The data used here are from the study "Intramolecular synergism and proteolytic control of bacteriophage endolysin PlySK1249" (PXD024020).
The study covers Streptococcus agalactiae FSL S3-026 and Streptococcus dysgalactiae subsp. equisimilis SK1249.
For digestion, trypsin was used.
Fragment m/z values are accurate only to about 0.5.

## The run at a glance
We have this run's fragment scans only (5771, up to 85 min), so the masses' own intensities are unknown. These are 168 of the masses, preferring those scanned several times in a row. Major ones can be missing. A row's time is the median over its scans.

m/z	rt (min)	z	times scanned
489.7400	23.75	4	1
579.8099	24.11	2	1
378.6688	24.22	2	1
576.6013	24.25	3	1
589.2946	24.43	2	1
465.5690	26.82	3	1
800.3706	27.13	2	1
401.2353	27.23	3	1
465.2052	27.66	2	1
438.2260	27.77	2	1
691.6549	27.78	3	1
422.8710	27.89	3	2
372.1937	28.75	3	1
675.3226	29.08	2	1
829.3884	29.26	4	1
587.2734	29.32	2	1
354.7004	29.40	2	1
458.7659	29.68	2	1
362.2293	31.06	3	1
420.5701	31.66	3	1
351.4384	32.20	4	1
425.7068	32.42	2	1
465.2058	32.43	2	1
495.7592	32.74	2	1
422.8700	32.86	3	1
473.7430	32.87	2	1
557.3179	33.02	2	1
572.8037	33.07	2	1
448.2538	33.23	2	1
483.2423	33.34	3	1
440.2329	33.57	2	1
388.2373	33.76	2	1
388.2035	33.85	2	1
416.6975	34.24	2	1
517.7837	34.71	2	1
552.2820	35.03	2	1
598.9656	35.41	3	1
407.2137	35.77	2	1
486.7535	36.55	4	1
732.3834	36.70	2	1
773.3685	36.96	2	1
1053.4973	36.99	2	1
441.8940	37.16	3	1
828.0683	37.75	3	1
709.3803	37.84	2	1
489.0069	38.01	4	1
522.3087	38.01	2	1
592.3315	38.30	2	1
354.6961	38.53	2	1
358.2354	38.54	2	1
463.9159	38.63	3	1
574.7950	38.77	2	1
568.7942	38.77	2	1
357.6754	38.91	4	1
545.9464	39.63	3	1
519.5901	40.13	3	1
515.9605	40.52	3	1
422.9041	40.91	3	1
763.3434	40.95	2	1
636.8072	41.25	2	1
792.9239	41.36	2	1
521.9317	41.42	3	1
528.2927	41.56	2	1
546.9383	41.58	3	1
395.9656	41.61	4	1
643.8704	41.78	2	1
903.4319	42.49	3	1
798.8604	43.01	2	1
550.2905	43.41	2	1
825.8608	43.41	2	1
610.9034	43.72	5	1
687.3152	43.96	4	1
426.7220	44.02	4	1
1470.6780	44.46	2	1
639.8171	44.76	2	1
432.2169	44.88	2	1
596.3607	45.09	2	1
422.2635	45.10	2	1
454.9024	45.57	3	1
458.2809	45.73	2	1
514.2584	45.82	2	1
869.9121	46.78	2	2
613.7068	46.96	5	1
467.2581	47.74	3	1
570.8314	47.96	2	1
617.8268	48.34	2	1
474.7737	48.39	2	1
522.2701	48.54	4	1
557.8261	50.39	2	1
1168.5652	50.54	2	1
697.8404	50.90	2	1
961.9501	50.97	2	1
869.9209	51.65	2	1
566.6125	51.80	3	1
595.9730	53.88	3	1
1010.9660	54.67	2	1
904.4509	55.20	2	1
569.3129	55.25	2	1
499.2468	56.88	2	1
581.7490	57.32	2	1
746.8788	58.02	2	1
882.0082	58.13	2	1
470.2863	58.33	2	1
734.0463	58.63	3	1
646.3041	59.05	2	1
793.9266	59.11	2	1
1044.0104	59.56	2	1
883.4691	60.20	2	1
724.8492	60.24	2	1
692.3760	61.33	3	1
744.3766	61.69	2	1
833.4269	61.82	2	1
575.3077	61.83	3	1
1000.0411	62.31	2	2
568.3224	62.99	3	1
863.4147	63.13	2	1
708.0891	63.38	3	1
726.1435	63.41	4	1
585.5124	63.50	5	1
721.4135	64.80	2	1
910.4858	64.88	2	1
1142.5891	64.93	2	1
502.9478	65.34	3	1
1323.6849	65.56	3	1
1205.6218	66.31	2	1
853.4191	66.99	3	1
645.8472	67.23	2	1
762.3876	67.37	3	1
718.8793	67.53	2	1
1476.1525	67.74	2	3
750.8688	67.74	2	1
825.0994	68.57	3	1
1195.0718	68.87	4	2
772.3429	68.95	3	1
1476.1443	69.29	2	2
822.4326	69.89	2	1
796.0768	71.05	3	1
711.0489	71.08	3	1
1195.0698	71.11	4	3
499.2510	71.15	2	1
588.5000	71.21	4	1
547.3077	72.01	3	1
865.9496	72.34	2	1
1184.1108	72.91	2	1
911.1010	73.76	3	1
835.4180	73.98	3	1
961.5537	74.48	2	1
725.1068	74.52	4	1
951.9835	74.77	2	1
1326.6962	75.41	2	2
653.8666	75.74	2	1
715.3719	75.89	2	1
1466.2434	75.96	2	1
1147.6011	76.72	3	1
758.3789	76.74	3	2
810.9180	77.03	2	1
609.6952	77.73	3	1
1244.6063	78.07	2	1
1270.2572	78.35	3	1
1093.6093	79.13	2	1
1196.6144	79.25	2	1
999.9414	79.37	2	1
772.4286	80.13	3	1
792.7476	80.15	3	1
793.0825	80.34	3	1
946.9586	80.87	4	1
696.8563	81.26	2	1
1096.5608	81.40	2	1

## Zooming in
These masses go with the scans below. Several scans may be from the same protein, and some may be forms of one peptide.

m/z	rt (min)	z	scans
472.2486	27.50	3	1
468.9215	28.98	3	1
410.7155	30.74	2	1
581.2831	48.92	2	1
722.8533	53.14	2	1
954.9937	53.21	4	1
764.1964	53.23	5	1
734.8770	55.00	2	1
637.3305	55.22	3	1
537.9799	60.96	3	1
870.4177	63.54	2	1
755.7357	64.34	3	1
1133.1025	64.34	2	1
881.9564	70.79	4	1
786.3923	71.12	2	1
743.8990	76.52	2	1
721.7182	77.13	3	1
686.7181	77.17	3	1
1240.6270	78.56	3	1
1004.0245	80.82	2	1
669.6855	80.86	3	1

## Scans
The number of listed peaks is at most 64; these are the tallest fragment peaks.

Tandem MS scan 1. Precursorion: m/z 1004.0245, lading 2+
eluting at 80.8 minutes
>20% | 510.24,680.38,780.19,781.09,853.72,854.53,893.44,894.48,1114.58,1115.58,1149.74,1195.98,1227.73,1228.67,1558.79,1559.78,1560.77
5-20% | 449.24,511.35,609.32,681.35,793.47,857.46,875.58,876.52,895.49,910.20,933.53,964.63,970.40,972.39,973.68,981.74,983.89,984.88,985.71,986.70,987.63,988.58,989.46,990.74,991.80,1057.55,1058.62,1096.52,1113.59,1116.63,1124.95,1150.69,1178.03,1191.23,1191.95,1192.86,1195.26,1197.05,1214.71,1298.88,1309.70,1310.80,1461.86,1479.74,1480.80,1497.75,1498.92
Top candidate: STIFPSFIGYTIAVYDGR (0.90)
Fragment matches: 449.24 (b_4+) | 510.24 (y_4+) | 511.35 (y_4+ 13C) | 609.32 (y_5+) | 680.38 (y_6+) | 681.35 (y_6+ 13C) | 780.19 (y_14++) | 793.47 (y_7+) | 853.72 (y_15++) | 875.58 (b_8-H2O+) | 876.52 (b_8-H2O+ 13C) | 893.44 (b_8+) | 894.48 (y_8+) | 895.49 (y_8+ 13C) | 910.20 (y_16++) | 933.53 (b_9-NH3+) | 1057.55 (y_9+) | 1113.59 (b_10+) | 1114.58 (y_10+) | 1115.58 (y_10+ 13C) | 1214.71 (b_11+) | 1227.73 (y_11+) | 1228.67 (y_11+ 13C) | 1309.70 (b_12-H2O+) | 1461.86 (y_13+) | 1479.74 (b_14-H2O+) | 1480.80 (b_14-H2O+ 13C) | 1497.75 (b_14+) | 1498.92 (b_14+ 13C) | 1558.79 (y_14+) | 1559.78 (y_14+ 13C)

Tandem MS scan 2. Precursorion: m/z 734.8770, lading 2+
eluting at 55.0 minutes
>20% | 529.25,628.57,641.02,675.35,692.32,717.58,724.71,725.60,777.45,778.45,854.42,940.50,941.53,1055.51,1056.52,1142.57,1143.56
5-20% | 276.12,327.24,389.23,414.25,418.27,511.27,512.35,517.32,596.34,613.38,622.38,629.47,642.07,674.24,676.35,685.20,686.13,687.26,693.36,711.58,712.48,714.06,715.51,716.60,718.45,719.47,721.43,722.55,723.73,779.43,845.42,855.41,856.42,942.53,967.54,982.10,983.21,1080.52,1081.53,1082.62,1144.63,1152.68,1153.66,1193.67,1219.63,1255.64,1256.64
Top candidate: VNISDYPYQLTR (0.99)
Fragment matches: 276.12 (y_2+) | 327.24 (b_3+) | 389.23 (y_3+) | 414.25 (b_4+) | 511.27 (b_5-H2O+) | 517.32 (y_4+) | 529.25 (b_5+) | 628.57 (y_10++) | 674.24 (b_6-H2O+) | 675.35 (b_6-NH3+) | 676.35 (b_6-NH3+ 13C) | 692.32 (b_6+) | 693.36 (b_6+ 13C) | 725.60 (precursor-H2O++) | 777.45 (y_6+) | 778.45 (y_6+ 13C) | 940.50 (y_7+) | 941.53 (y_7+ 13C) | 1055.51 (y_8+) | 1056.52 (y_8+ 13C) | 1080.52 (b_9+) | 1142.57 (y_9+) | 1143.56 (y_9+ 13C) | 1193.67 (b_10+) | 1255.64 (y_10+) | 1256.64 (y_10+ 13C)

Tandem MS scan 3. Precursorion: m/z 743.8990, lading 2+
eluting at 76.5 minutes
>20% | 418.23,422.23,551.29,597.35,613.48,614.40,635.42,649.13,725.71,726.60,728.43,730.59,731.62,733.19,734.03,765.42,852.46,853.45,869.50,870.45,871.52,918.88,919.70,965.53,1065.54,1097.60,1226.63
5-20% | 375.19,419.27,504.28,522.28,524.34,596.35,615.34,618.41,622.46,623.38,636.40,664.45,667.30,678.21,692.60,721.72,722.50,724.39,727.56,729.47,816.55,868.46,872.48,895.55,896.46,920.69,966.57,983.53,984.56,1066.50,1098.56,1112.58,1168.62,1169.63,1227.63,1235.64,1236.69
Top candidate: LFNFLSTIESSTK (0.90)
Fragment matches: 375.19 (b_3+) | 422.23 (y_4+) | 504.28 (b_4-H2O+) | 522.28 (b_4+) | 551.29 (y_5+) | 618.41 (b_5-NH3+) | 635.42 (b_5+) | 636.40 (b_5+ 13C) | 664.45 (y_6+) | 722.50 (b_6+) | 765.42 (y_7+) | 852.46 (y_8+) | 853.45 (y_8+ 13C) | 965.53 (y_9+) | 966.57 (y_9+ 13C) | 1065.54 (b_9+) | 1066.50 (b_9+ 13C) | 1112.58 (y_10+) | 1226.63 (y_11+) | 1227.63 (y_11+ 13C)

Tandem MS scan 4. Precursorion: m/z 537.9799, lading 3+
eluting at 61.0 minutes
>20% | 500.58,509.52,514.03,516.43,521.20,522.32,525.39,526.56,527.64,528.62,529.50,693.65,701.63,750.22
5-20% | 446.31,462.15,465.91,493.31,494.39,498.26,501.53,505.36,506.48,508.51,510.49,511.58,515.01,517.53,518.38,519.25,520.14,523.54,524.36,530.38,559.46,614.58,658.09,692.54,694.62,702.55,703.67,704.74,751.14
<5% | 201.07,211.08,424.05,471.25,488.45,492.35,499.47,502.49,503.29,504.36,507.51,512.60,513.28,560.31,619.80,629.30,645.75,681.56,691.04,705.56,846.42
Top candidate: IPSSWTGLVGLKPTR (0.90)
Fragment matches: 211.08 (b_2+) | 500.58 (y_14+++) | 521.20 (y_10++) | 658.09 (y_12++) | 692.54 (y_13-H2O++) | 701.63 (y_13++) | 750.22 (y_14++)

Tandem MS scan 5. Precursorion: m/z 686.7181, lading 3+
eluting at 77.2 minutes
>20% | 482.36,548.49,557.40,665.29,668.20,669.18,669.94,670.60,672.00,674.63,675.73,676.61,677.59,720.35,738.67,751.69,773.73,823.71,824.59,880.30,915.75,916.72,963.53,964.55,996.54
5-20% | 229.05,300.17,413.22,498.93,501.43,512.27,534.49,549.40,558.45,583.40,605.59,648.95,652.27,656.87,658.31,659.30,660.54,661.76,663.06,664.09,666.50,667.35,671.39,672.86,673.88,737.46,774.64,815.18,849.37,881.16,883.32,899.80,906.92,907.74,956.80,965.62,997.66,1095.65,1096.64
Top candidate: DIAIVAYHLVNEYPSILK (0.99)
Fragment matches: 229.05 (b_2+) | 300.17 (b_3+) | 413.22 (b_4+) | 482.36 (y_8++) | 498.93 (b_9++) | 512.27 (b_5+) | 548.49 (b_10++) | 557.40 (y_5+) | 558.45 (y_5+ 13C) | 583.40 (b_6+) | 605.59 (b_11++) | 656.87 (y_11++) | 669.94 (b_12++) | 720.35 (y_6+) | 738.67 (y_12++) | 751.69 (b_13++) | 823.71 (y_14++) | 849.37 (y_7+) | 880.30 (y_15++) | 883.32 (b_8+) | 915.75 (y_16++) | 956.80 (b_17++) | 963.53 (y_8+) | 964.55 (y_8+ 13C) | 996.54 (b_9+) | 997.66 (b_9+ 13C) | 1095.65 (b_10+) | 1096.64 (b_10+ 13C)

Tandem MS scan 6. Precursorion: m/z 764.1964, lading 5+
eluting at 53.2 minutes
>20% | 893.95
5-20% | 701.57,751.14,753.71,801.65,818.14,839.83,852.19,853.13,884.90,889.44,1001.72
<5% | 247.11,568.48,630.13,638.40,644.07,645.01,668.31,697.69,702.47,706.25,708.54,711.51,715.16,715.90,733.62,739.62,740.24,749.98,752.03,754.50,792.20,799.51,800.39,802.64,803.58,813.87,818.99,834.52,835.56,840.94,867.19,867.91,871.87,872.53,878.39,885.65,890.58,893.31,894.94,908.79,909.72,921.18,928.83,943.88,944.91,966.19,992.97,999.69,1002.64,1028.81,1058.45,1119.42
Top candidate: FVSESGQSVIGQVKPDNSAALTTVDTPHHISAPDALK (0.90)
Fragment matches: 247.11 (b_2+) | 701.57 (y_7+ or y_13++) | 751.14 (y_14++) | 801.65 (y_15++) | 852.19 (y_16++) | 1001.72 (b_20++)

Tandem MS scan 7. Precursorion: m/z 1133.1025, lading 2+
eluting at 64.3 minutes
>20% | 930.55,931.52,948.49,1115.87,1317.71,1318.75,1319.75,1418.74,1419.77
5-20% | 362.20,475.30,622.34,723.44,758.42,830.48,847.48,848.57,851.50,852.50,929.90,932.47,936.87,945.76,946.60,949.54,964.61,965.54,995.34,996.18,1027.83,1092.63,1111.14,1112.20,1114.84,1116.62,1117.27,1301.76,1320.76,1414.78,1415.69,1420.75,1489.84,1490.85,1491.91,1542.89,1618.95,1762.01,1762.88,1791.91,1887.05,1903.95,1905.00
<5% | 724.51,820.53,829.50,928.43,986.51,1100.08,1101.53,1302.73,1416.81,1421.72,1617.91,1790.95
Top candidate: YLVQGSQATPQQIQTFLSQK (0.99)
Fragment matches: 362.20 (y_3+) | 475.30 (y_4+) | 622.34 (y_5+) | 723.44 (y_6+) | 724.51 (y_6+ 13C) | 758.42 (b_7-H2O+) | 829.50 (b_8-H2O+) | 830.48 (b_8-NH3+) | 847.48 (b_8+) | 848.57 (b_8+ 13C) | 851.50 (y_7+) | 930.55 (b_9-H2O+) | 945.76 (y_17++) | 948.49 (b_9+) | 949.54 (b_9+ 13C) | 964.61 (y_8+) | 965.54 (y_8+ 13C) | 995.34 (y_18++) | 1092.63 (y_9+) | 1301.76 (b_12+) | 1302.73 (b_12+ 13C) | 1317.71 (y_11+) | 1318.75 (y_11+ 13C) | 1414.78 (b_13+) | 1415.69 (b_13+ 13C) | 1418.74 (y_12+) | 1419.77 (y_12+ 13C) | 1489.84 (y_13+) | 1490.85 (y_13+ 13C) | 1542.89 (b_14+) | 1617.91 (y_14+) | 1762.01 (y_16+) | 1762.88 (y_16+ 13C) | 1790.95 (b_16+) | 1791.91 (b_16+ 13C) | 1887.05 (b_17-NH3+) | 1903.95 (b_17+) | 1905.00 (b_17+ 13C)

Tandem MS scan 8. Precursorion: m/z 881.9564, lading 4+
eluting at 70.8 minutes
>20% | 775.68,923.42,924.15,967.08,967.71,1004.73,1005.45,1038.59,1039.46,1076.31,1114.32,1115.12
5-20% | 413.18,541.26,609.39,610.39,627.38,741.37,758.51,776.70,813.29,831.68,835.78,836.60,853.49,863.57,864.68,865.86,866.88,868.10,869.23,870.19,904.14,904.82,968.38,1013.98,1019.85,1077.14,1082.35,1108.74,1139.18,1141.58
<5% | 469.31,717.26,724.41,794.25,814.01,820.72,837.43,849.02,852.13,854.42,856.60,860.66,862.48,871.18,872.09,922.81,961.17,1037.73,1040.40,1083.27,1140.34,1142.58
Top candidate: NANLTLMGDSAGGGLALGLAHALSHQSGQEAIPQPK (0.90)
Fragment matches: 413.18 (b_4+) | 469.31 (y_4+) | 609.39 (b_6-H2O+) | 610.39 (b_6-NH3+) | 627.38 (b_6+) | 741.37 (b_7-NH3+) | 758.51 (b_7+) | 865.86 (y_27+++) | 923.42 (y_29+++) | 967.08 (y_30+++) | 967.71 (y_9+) | 968.38 (b_21++) | 1004.73 (y_31+++) | 1038.59 (y_32+++) | 1076.31 (y_33+++) | 1114.32 (y_34+++)

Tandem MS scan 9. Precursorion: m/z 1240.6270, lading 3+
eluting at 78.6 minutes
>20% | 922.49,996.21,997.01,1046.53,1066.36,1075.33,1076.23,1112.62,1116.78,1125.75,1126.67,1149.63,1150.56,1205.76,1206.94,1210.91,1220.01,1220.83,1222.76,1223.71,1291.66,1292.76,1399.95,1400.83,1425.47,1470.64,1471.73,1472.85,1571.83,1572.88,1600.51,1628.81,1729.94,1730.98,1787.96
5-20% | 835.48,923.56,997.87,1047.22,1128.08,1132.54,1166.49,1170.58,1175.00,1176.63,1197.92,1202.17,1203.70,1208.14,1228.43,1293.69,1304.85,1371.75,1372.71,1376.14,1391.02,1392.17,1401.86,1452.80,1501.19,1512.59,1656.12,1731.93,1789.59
Top candidate: SLTPEQQSQITSAVTGTPTSAETIAANISSNIENMK (0.90)
Fragment matches: 835.48 (y_7+) | 922.49 (y_8+) | 923.56 (y_8+ 13C) | 996.21 (y_19++) | 1046.53 (y_20++) | 1075.33 (y_21++) | 1112.62 (b_10+) | 1125.75 (y_22++) | 1132.54 (y_10-NH3+) | 1149.63 (y_10+) | 1175.00 (y_23++) | 1210.91 (y_24++) | 1220.83 (y_11+) | 1291.66 (y_12+) | 1292.76 (y_12+ 13C) | 1304.85 (y_26++) | 1371.75 (b_13+) | 1399.95 (b_28++) | 1425.47 (y_28++) | 1452.80 (b_14-H2O+) | 1571.83 (b_15+) | 1572.88 (b_15+ 13C) | 1600.51 (b_32++) | 1628.81 (b_16+) | 1656.12 (b_33-H2O++) | 1729.94 (b_17+) | 1730.98 (b_17+ 13C)

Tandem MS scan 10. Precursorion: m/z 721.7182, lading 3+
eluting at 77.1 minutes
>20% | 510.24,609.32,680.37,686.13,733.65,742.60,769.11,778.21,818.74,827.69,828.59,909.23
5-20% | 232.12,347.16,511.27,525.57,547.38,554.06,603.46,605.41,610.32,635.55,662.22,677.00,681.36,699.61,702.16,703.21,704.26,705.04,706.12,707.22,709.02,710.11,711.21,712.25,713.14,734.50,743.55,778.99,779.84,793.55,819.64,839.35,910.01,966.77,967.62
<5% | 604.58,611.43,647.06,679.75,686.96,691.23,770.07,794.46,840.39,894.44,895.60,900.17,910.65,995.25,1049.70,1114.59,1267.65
Compared with scan 1, the neutral mass is about 156.10 Da heavier. Recurring here: that scan's y_4+, y_5+, y_6+, y_7+, y_8+ and y_10+. Moved by the same mass: that scan's b_4+ to 605.41 (b_5+ here), b_8+ to 1049.70 (b_9+ here).
Top candidate: RSTIFPSFIGYTIAVYDGR (0.99)
Fragment matches: 232.12 (y_2+) | 347.16 (y_3+) | 510.24 (y_4+) | 511.27 (y_4+ 13C) | 525.57 (b_9++) | 554.06 (b_10++) | 605.41 (b_5+) | 609.32 (y_5+) | 610.32 (y_5+ 13C) | 635.55 (b_11++) | 677.00 (b_12-H2O++) | 680.37 (y_6+) | 681.36 (y_6+ 13C) | 686.13 (b_12++) | 733.65 (b_13-H2O++) | 742.60 (b_13++) | 769.11 (b_14-H2O++) | 778.21 (b_14++) | 793.55 (y_7+) | 794.46 (y_7+ 13C) | 818.74 (b_15-H2O++) | 827.69 (b_15++) | 894.44 (y_8+) | 900.17 (b_16-H2O++) | 909.23 (b_16++) | 966.77 (b_17++) | 1049.70 (b_9+) | 1114.59 (y_10+)

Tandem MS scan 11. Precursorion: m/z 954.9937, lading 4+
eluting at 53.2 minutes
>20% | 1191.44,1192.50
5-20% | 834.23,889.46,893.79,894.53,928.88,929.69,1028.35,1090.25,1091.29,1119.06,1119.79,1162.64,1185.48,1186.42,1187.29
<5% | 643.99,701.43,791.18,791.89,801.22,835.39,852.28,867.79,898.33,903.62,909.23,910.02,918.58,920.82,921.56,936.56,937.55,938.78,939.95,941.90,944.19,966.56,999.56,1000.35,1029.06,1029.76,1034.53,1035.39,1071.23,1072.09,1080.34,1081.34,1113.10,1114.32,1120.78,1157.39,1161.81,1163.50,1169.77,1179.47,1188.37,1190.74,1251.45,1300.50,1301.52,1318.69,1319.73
Top candidate: FVSESGQSVIGQVKPDNSAALTTVDTPHHISAPDALK (0.99)
Fragment matches: 643.99 (y_12++) | 834.23 (y_24+++) | 928.88 (y_27+++) | 944.19 (y_18++) | 1090.25 (y_32+++) | 1185.48 (y_11+) | 1186.42 (y_23++) | 1318.69 (b_13+) | 1319.73 (b_13+ 13C)

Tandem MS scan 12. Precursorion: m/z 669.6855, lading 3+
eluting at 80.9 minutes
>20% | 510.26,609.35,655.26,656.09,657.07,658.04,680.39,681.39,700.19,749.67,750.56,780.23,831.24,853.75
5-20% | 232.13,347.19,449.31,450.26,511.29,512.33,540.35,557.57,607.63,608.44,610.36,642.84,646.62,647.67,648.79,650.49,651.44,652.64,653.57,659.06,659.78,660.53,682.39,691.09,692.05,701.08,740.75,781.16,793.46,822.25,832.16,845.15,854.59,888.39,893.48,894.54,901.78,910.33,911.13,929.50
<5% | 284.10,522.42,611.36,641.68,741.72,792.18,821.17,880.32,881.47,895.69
Same neutral mass as scan 1, at another charge and at about the same time. Recurring here: that scan's b_4+, b_8+, y_4+, y_5+, y_6+, y_7+, y_15++ and y_16++.
Top candidate: STIFPSFIGYTIAVYDGR (0.90)
Fragment matches: 232.13 (y_2+) | 284.10 (b_3-H2O+) | 347.19 (y_3+) | 449.31 (b_4+) | 510.26 (y_4+) | 511.29 (y_4+ 13C) | 557.57 (b_10++ or y_10++) | 609.35 (y_5+) | 610.36 (y_5+ 13C) | 680.39 (y_6+) | 681.39 (y_6+ 13C) | 691.09 (b_13-H2O++) | 700.19 (b_13++) | 749.67 (b_14++) | 793.46 (y_7+) | 831.24 (b_15++) | 853.75 (y_15++) | 893.48 (b_8+) | 910.33 (y_16++)

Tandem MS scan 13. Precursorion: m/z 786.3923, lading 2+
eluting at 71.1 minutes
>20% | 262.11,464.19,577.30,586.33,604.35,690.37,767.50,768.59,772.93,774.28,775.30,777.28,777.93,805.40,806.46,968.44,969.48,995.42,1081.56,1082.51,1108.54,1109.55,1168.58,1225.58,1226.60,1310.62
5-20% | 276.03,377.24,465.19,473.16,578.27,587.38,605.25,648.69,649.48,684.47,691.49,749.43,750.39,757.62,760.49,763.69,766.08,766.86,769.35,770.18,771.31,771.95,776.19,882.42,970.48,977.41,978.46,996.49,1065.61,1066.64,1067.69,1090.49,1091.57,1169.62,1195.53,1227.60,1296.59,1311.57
Top candidate: FGAAGSLYDILSDSR (0.99)
Fragment matches: 262.11 (y_2+) | 276.03 (b_3+) | 377.24 (y_3+) | 464.19 (y_4+) | 465.19 (y_4+ 13C) | 473.16 (b_6-H2O+) | 577.30 (y_5+) | 578.27 (y_5+ 13C) | 586.33 (b_7-H2O+) | 587.38 (b_7-H2O+ 13C) | 604.35 (b_7+) | 605.25 (b_7+ 13C) | 684.47 (y_13++) | 690.37 (y_6+) | 691.49 (y_6+ 13C) | 749.43 (b_8-H2O+) | 767.50 (b_8+) | 777.28 (precursor-H2O++) | 805.40 (y_7+) | 806.46 (y_7+ 13C) | 882.42 (b_9+) | 968.44 (y_8+) | 969.48 (y_8+ 13C) | 977.41 (b_10-H2O+) | 995.42 (b_10+) | 996.49 (b_10+ 13C) | 1081.56 (y_9+) | 1082.51 (y_9+ 13C) | 1090.49 (b_11-H2O+) | 1091.57 (b_11-H2O+ 13C) | 1108.54 (b_11+) | 1109.55 (b_11+ 13C) | 1168.58 (y_10+) | 1169.62 (y_10+ 13C) | 1195.53 (b_12+) | 1225.58 (y_11+) | 1226.60 (y_11+ 13C) | 1296.59 (y_12+) | 1310.62 (b_13+) | 1311.57 (b_13+ 13C)

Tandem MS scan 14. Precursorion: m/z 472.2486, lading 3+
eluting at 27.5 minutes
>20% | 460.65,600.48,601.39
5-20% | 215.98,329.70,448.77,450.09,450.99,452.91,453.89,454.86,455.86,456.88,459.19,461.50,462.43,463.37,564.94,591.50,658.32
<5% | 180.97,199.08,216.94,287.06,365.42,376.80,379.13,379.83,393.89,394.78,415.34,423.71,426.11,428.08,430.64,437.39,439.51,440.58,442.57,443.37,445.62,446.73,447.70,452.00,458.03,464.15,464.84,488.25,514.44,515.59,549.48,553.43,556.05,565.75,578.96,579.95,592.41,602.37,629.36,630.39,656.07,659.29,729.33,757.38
Top candidate: SQATQLKPEQER (0.99)
Fragment matches: 215.98 (b_2+) | 514.44 (y_8++) | 564.94 (y_9++) | 591.50 (y_10-H2O++) | 600.48 (y_10++) | 629.36 (b_6+) | 658.32 (y_5+) | 659.29 (y_5+ 13C)

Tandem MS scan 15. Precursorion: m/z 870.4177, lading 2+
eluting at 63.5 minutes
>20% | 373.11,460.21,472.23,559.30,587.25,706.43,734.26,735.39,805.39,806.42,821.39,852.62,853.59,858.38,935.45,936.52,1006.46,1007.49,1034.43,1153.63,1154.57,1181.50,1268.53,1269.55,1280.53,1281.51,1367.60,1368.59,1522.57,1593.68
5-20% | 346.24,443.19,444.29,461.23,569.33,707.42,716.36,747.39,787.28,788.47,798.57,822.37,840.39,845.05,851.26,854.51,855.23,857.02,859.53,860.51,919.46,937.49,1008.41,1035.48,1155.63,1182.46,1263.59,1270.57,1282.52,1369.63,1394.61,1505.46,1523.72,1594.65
Top candidate: SGEVVDFANDFVNQAK (0.99)
Fragment matches: 346.24 (y_3+) | 373.11 (b_4+) | 443.19 (y_4-NH3+) | 460.21 (y_4+) | 461.23 (y_4+ 13C) | 472.23 (b_5+) | 559.30 (y_5+) | 569.33 (b_6-H2O+) | 587.25 (b_6+) | 706.43 (y_6+) | 707.42 (y_6+ 13C) | 716.36 (b_7-H2O+) | 734.26 (b_7+) | 735.39 (b_7+ 13C) | 787.28 (b_8-H2O+) | 788.47 (b_8-H2O+ 13C) | 798.57 (y_14++) | 805.39 (b_8+) | 806.42 (b_8+ 13C) | 821.39 (y_7+) | 822.37 (y_7+ 13C) | 919.46 (b_9+) | 935.45 (y_8+) | 936.52 (y_8+ 13C) | 1006.46 (y_9+) | 1007.49 (y_9+ 13C) | 1034.43 (b_10+) | 1035.48 (b_10+ 13C) | 1153.63 (y_10+) | 1154.57 (y_10+ 13C) | 1181.50 (b_11+) | 1182.46 (b_11+ 13C) | 1263.59 (b_12-NH3+) | 1268.53 (y_11+) | 1269.55 (y_11+ 13C) | 1280.53 (b_12+) | 1281.51 (b_12+ 13C) | 1367.60 (y_12+) | 1368.59 (y_12+ 13C) | 1394.61 (b_13+) | 1522.57 (b_14+) | 1523.72 (b_14+ 13C) | 1593.68 (b_15+) | 1594.65 (b_15+ 13C)

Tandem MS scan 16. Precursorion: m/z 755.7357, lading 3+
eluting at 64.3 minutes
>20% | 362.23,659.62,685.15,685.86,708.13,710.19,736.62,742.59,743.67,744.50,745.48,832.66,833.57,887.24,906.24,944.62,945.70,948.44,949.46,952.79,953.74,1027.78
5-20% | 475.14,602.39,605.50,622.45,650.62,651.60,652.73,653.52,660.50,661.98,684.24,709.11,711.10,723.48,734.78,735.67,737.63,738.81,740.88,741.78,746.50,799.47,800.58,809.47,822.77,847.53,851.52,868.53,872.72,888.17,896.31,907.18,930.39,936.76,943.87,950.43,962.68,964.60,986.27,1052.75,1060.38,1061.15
Same neutral mass as scan 7, in a different charge state and at about the same time. The peaks in common include scan 7's b_9+, y_3+, y_4+, y_5+, y_6+, y_7+, y_8+ and y_17++.
Top candidate: YLVQGSQATPQQIQTFLSQK (0.99)
Fragment matches: 362.23 (y_3+) | 475.14 (y_4+) | 622.45 (y_5+) | 659.62 (y_11++) | 708.13 (b_13++) | 710.19 (y_12++) | 723.48 (y_6+) | 809.47 (y_14++) | 847.53 (b_8+) | 851.52 (y_7+) | 945.70 (y_17++) | 948.44 (b_9+) | 949.46 (b_9+ 13C) | 952.79 (b_17++) | 964.60 (y_8+) | 1060.38 (b_19++)

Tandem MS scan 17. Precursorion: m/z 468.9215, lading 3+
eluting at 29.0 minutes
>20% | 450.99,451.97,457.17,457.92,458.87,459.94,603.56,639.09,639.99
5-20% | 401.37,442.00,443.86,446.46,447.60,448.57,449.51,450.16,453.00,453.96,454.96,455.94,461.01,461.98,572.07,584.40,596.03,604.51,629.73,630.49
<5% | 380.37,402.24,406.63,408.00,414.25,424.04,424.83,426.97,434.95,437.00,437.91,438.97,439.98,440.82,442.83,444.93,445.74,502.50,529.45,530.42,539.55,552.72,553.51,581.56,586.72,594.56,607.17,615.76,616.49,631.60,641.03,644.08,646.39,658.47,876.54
Top candidate: KATTLMTEKPER (0.90)
Fragment matches: 401.37 (y_3+) | 529.45 (y_4+) | 603.56 (y_10++) | 639.09 (y_11++) | 646.39 (b_6+) | 658.47 (y_5+) | 876.54 (b_8+)

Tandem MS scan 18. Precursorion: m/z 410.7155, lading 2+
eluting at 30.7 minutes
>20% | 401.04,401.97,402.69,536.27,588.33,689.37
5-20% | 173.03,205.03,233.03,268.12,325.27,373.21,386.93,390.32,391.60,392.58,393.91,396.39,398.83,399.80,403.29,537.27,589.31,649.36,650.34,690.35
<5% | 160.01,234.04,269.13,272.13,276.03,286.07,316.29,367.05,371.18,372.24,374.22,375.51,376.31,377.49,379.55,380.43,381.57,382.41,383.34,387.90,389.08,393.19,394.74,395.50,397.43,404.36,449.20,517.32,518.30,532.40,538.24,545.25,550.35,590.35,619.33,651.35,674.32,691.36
Top candidate: MTAQLEK (0.99)
Fragment matches: 205.03 (a_2+) | 233.03 (b_2+) | 286.07 (b_3-H2O+) | 401.97 (precursor-H2O++) | 588.33 (y_5+) | 589.31 (y_5+ 13C) | 674.32 (b_6+) | 689.37 (y_6+) | 690.35 (y_6+ 13C)

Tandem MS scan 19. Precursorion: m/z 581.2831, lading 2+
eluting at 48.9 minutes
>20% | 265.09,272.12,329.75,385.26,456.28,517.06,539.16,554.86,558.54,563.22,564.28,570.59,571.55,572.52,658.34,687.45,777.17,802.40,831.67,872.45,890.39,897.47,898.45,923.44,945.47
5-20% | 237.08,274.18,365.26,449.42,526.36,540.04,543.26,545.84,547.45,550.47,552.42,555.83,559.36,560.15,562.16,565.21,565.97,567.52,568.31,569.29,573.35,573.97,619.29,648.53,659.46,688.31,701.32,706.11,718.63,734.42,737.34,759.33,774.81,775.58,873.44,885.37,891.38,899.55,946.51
Top candidate: YTYDYAIPR (0.99)
Fragment matches: 237.08 (a_2+) | 265.09 (b_2+) | 272.12 (y_2+) | 385.26 (y_3+) | 449.42 (y_7++) | 456.28 (y_4+) | 543.26 (b_4+) | 572.52 (precursor-H2O++) | 619.29 (y_5+) | 734.42 (y_6+) | 759.33 (b_6-H2O+) | 872.45 (b_7-H2O+) | 873.44 (b_7-H2O+ 13C) | 890.39 (b_7+) | 891.38 (b_7+ 13C) | 897.47 (y_7+) | 898.45 (y_7+ 13C)

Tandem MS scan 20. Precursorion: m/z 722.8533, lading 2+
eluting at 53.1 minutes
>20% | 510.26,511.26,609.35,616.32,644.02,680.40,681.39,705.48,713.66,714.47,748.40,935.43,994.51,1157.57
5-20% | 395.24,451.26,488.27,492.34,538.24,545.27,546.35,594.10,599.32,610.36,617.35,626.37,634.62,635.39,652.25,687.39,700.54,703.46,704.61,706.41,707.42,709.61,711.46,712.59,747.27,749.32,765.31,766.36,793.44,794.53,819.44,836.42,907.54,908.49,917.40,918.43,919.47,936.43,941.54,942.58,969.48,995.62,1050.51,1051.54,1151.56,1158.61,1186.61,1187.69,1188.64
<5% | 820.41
Top candidate: ASEYSNLAVDTFK (0.99)
Fragment matches: 395.24 (y_3+) | 451.26 (b_4+) | 492.34 (y_4-H2O+) | 510.26 (y_4+) | 511.26 (y_4+ 13C) | 538.24 (b_5+) | 609.35 (y_5+) | 610.36 (y_5+ 13C) | 644.02 (y_11++) | 652.25 (b_6+) | 680.40 (y_6+) | 681.39 (y_6+ 13C) | 687.39 (y_12++) | 713.66 (precursor-H2O++) | 747.27 (b_7-H2O+) | 748.40 (b_7-NH3+) | 749.32 (b_7-NH3+ 13C) | 765.31 (b_7+) | 766.36 (b_7+ 13C) | 793.44 (y_7+) | 794.53 (y_7+ 13C) | 819.44 (b_8-NH3+) | 820.41 (b_8-NH3+ 13C) | 836.42 (b_8+) | 907.54 (y_8+) | 908.49 (y_8+ 13C) | 917.40 (b_9-H2O+) | 918.43 (b_9-NH3+) | 919.47 (b_9-NH3+ 13C) | 935.43 (b_9+) | 936.43 (b_9+ 13C) | 994.51 (y_9+) | 995.62 (y_9+ 13C) | 1050.51 (b_10+) | 1051.54 (b_10+ 13C) | 1151.56 (b_11+) | 1157.57 (y_10+) | 1158.61 (y_10+ 13C)

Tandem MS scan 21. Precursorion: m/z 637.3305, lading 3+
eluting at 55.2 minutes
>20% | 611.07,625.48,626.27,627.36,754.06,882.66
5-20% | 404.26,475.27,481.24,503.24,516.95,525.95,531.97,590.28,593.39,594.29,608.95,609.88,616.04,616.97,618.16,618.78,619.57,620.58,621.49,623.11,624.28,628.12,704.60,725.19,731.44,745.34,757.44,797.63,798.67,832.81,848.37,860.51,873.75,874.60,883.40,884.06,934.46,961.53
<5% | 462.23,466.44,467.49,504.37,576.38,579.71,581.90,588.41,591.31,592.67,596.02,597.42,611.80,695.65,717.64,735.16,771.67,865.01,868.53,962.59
Top candidate: GKFESGELTTEDIVSAVK (0.99)
Fragment matches: 404.26 (y_4+) | 462.23 (b_4+) | 475.27 (b_9++) | 481.24 (y_9++) | 503.24 (y_5+) | 504.37 (y_5+ 13C) | 516.95 (b_10-H2O++) | 525.95 (b_10++) | 590.28 (b_11++) | 704.60 (b_13++) | 731.44 (y_7+) | 754.06 (b_14++) | 797.63 (b_15++) | 848.37 (b_8+) | 860.51 (y_8+) | 882.66 (b_17++) | 961.53 (y_9+) | 962.59 (y_9+ 13C)

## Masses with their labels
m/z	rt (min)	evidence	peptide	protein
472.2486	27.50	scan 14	SQATQLKPEQER	YhgE/Pip domain-containing protein (A0A0E1EPS9)
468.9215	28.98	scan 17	KATTLMTEKPER	YhgE/Pip domain-containing protein (A0A0E1EPS9)
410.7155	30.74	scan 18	MTAQLEK	serine-type D-Ala-D-Ala carboxypeptidase (A0A7Z7P3Y5)
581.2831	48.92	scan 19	YTYDYAIPR	Esterase (A0A8B4RCJ1)
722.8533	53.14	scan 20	ASEYSNLAVDTFK	Gas vesicle protein (A0AB38VLG3)
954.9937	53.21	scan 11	FVSESGQSVIGQVKPDNSAALTTVDTPHHISAPDALK	Amidase (A0A2X2LIM9)
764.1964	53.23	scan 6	FVSESGQSVIGQVKPDNSAALTTVDTPHHISAPDALK	Amidase (A0A2X2LIM9)
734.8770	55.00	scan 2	VNISDYPYQLTR	serine-type D-Ala-D-Ala carboxypeptidase (A0A7Z7P3Y5)
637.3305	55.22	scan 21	GKFESGELTTEDIVSAVK	Gas vesicle protein (A0AB38VLG3)
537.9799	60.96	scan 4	IPSSWTGLVGLKPTR	Amidase (A0A2X2LIM9)
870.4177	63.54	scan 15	SGEVVDFANDFVNQAK	Gas vesicle protein (A0AB38VLG3)
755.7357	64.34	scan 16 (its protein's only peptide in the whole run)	YLVQGSQATPQQIQTFLSQK	Bacteriocin transport accessory protein (A0A837L2G2) (rests on one peptide)
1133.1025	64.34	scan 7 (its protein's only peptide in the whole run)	YLVQGSQATPQQIQTFLSQK	Bacteriocin transport accessory protein (A0A837L2G2) (rests on one peptide)
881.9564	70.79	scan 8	NANLTLMGDSAGGGLALGLAHALSHQSGQEAIPQPK	Esterase (A0A8B4RCJ1)
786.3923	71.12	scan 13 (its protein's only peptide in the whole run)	FGAAGSLYDILSDSR	tadA (rests on one peptide)
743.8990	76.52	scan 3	LFNFLSTIESSTK	YhgE/Pip domain-containing protein (A0A0E1EPS9)
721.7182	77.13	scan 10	RSTIFPSFIGYTIAVYDGR	rpsS
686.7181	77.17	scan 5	DIAIVAYHLVNEYPSILK	serine-type D-Ala-D-Ala carboxypeptidase (A0A7Z7P3Y5)
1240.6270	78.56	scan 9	SLTPEQQSQITSAVTGTPTSAETIAANISSNIENMK	YhgE/Pip domain-containing protein (A0A0E1EPS9)
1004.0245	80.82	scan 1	STIFPSFIGYTIAVYDGR	rpsS
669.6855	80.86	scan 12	STIFPSFIGYTIAVYDGR	rpsS

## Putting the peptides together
- Scans 1, 10 and 12: 2 peptides of Small ribosomal subunit protein uS19 (rpsS, P66499). These scans cover residues 37-55 of its 92 residues.
- Scans 2, 5 and 18: 3 peptides of serine-type D-Ala-D-Ala carboxypeptidase (dacA_1, A0A7Z7P3Y5). These scans cover residues 81-92, 142-148 and 187-204 of its 411 residues.
- Scans 3, 9, 14 and 17: 4 peptides of YhgE/Pip domain-containing protein (AX245_02830, A0A0E1EPS9). These scans cover residues 112-123, 285-296, 329-341 and 366-401 of its 772 residues.
- Scans 4, 6 and 11: 2 peptides of Amidase (nylA_2, A0A2X2LIM9). These scans cover residues 55-91 and 284-298 of its 685 residues.
- Scans 8 and 19: 2 peptides of Esterase (mlhB_1, A0A8B4RCJ1). These scans cover residues 151-159 and 171-206 of its 334 residues.
- Scans 15, 20 and 21: 3 peptides of Gas vesicle protein (NCTC8184_01414, A0AB38VLG3). These scans cover residues 56-68, 72-89 and 92-107 of its 143 residues.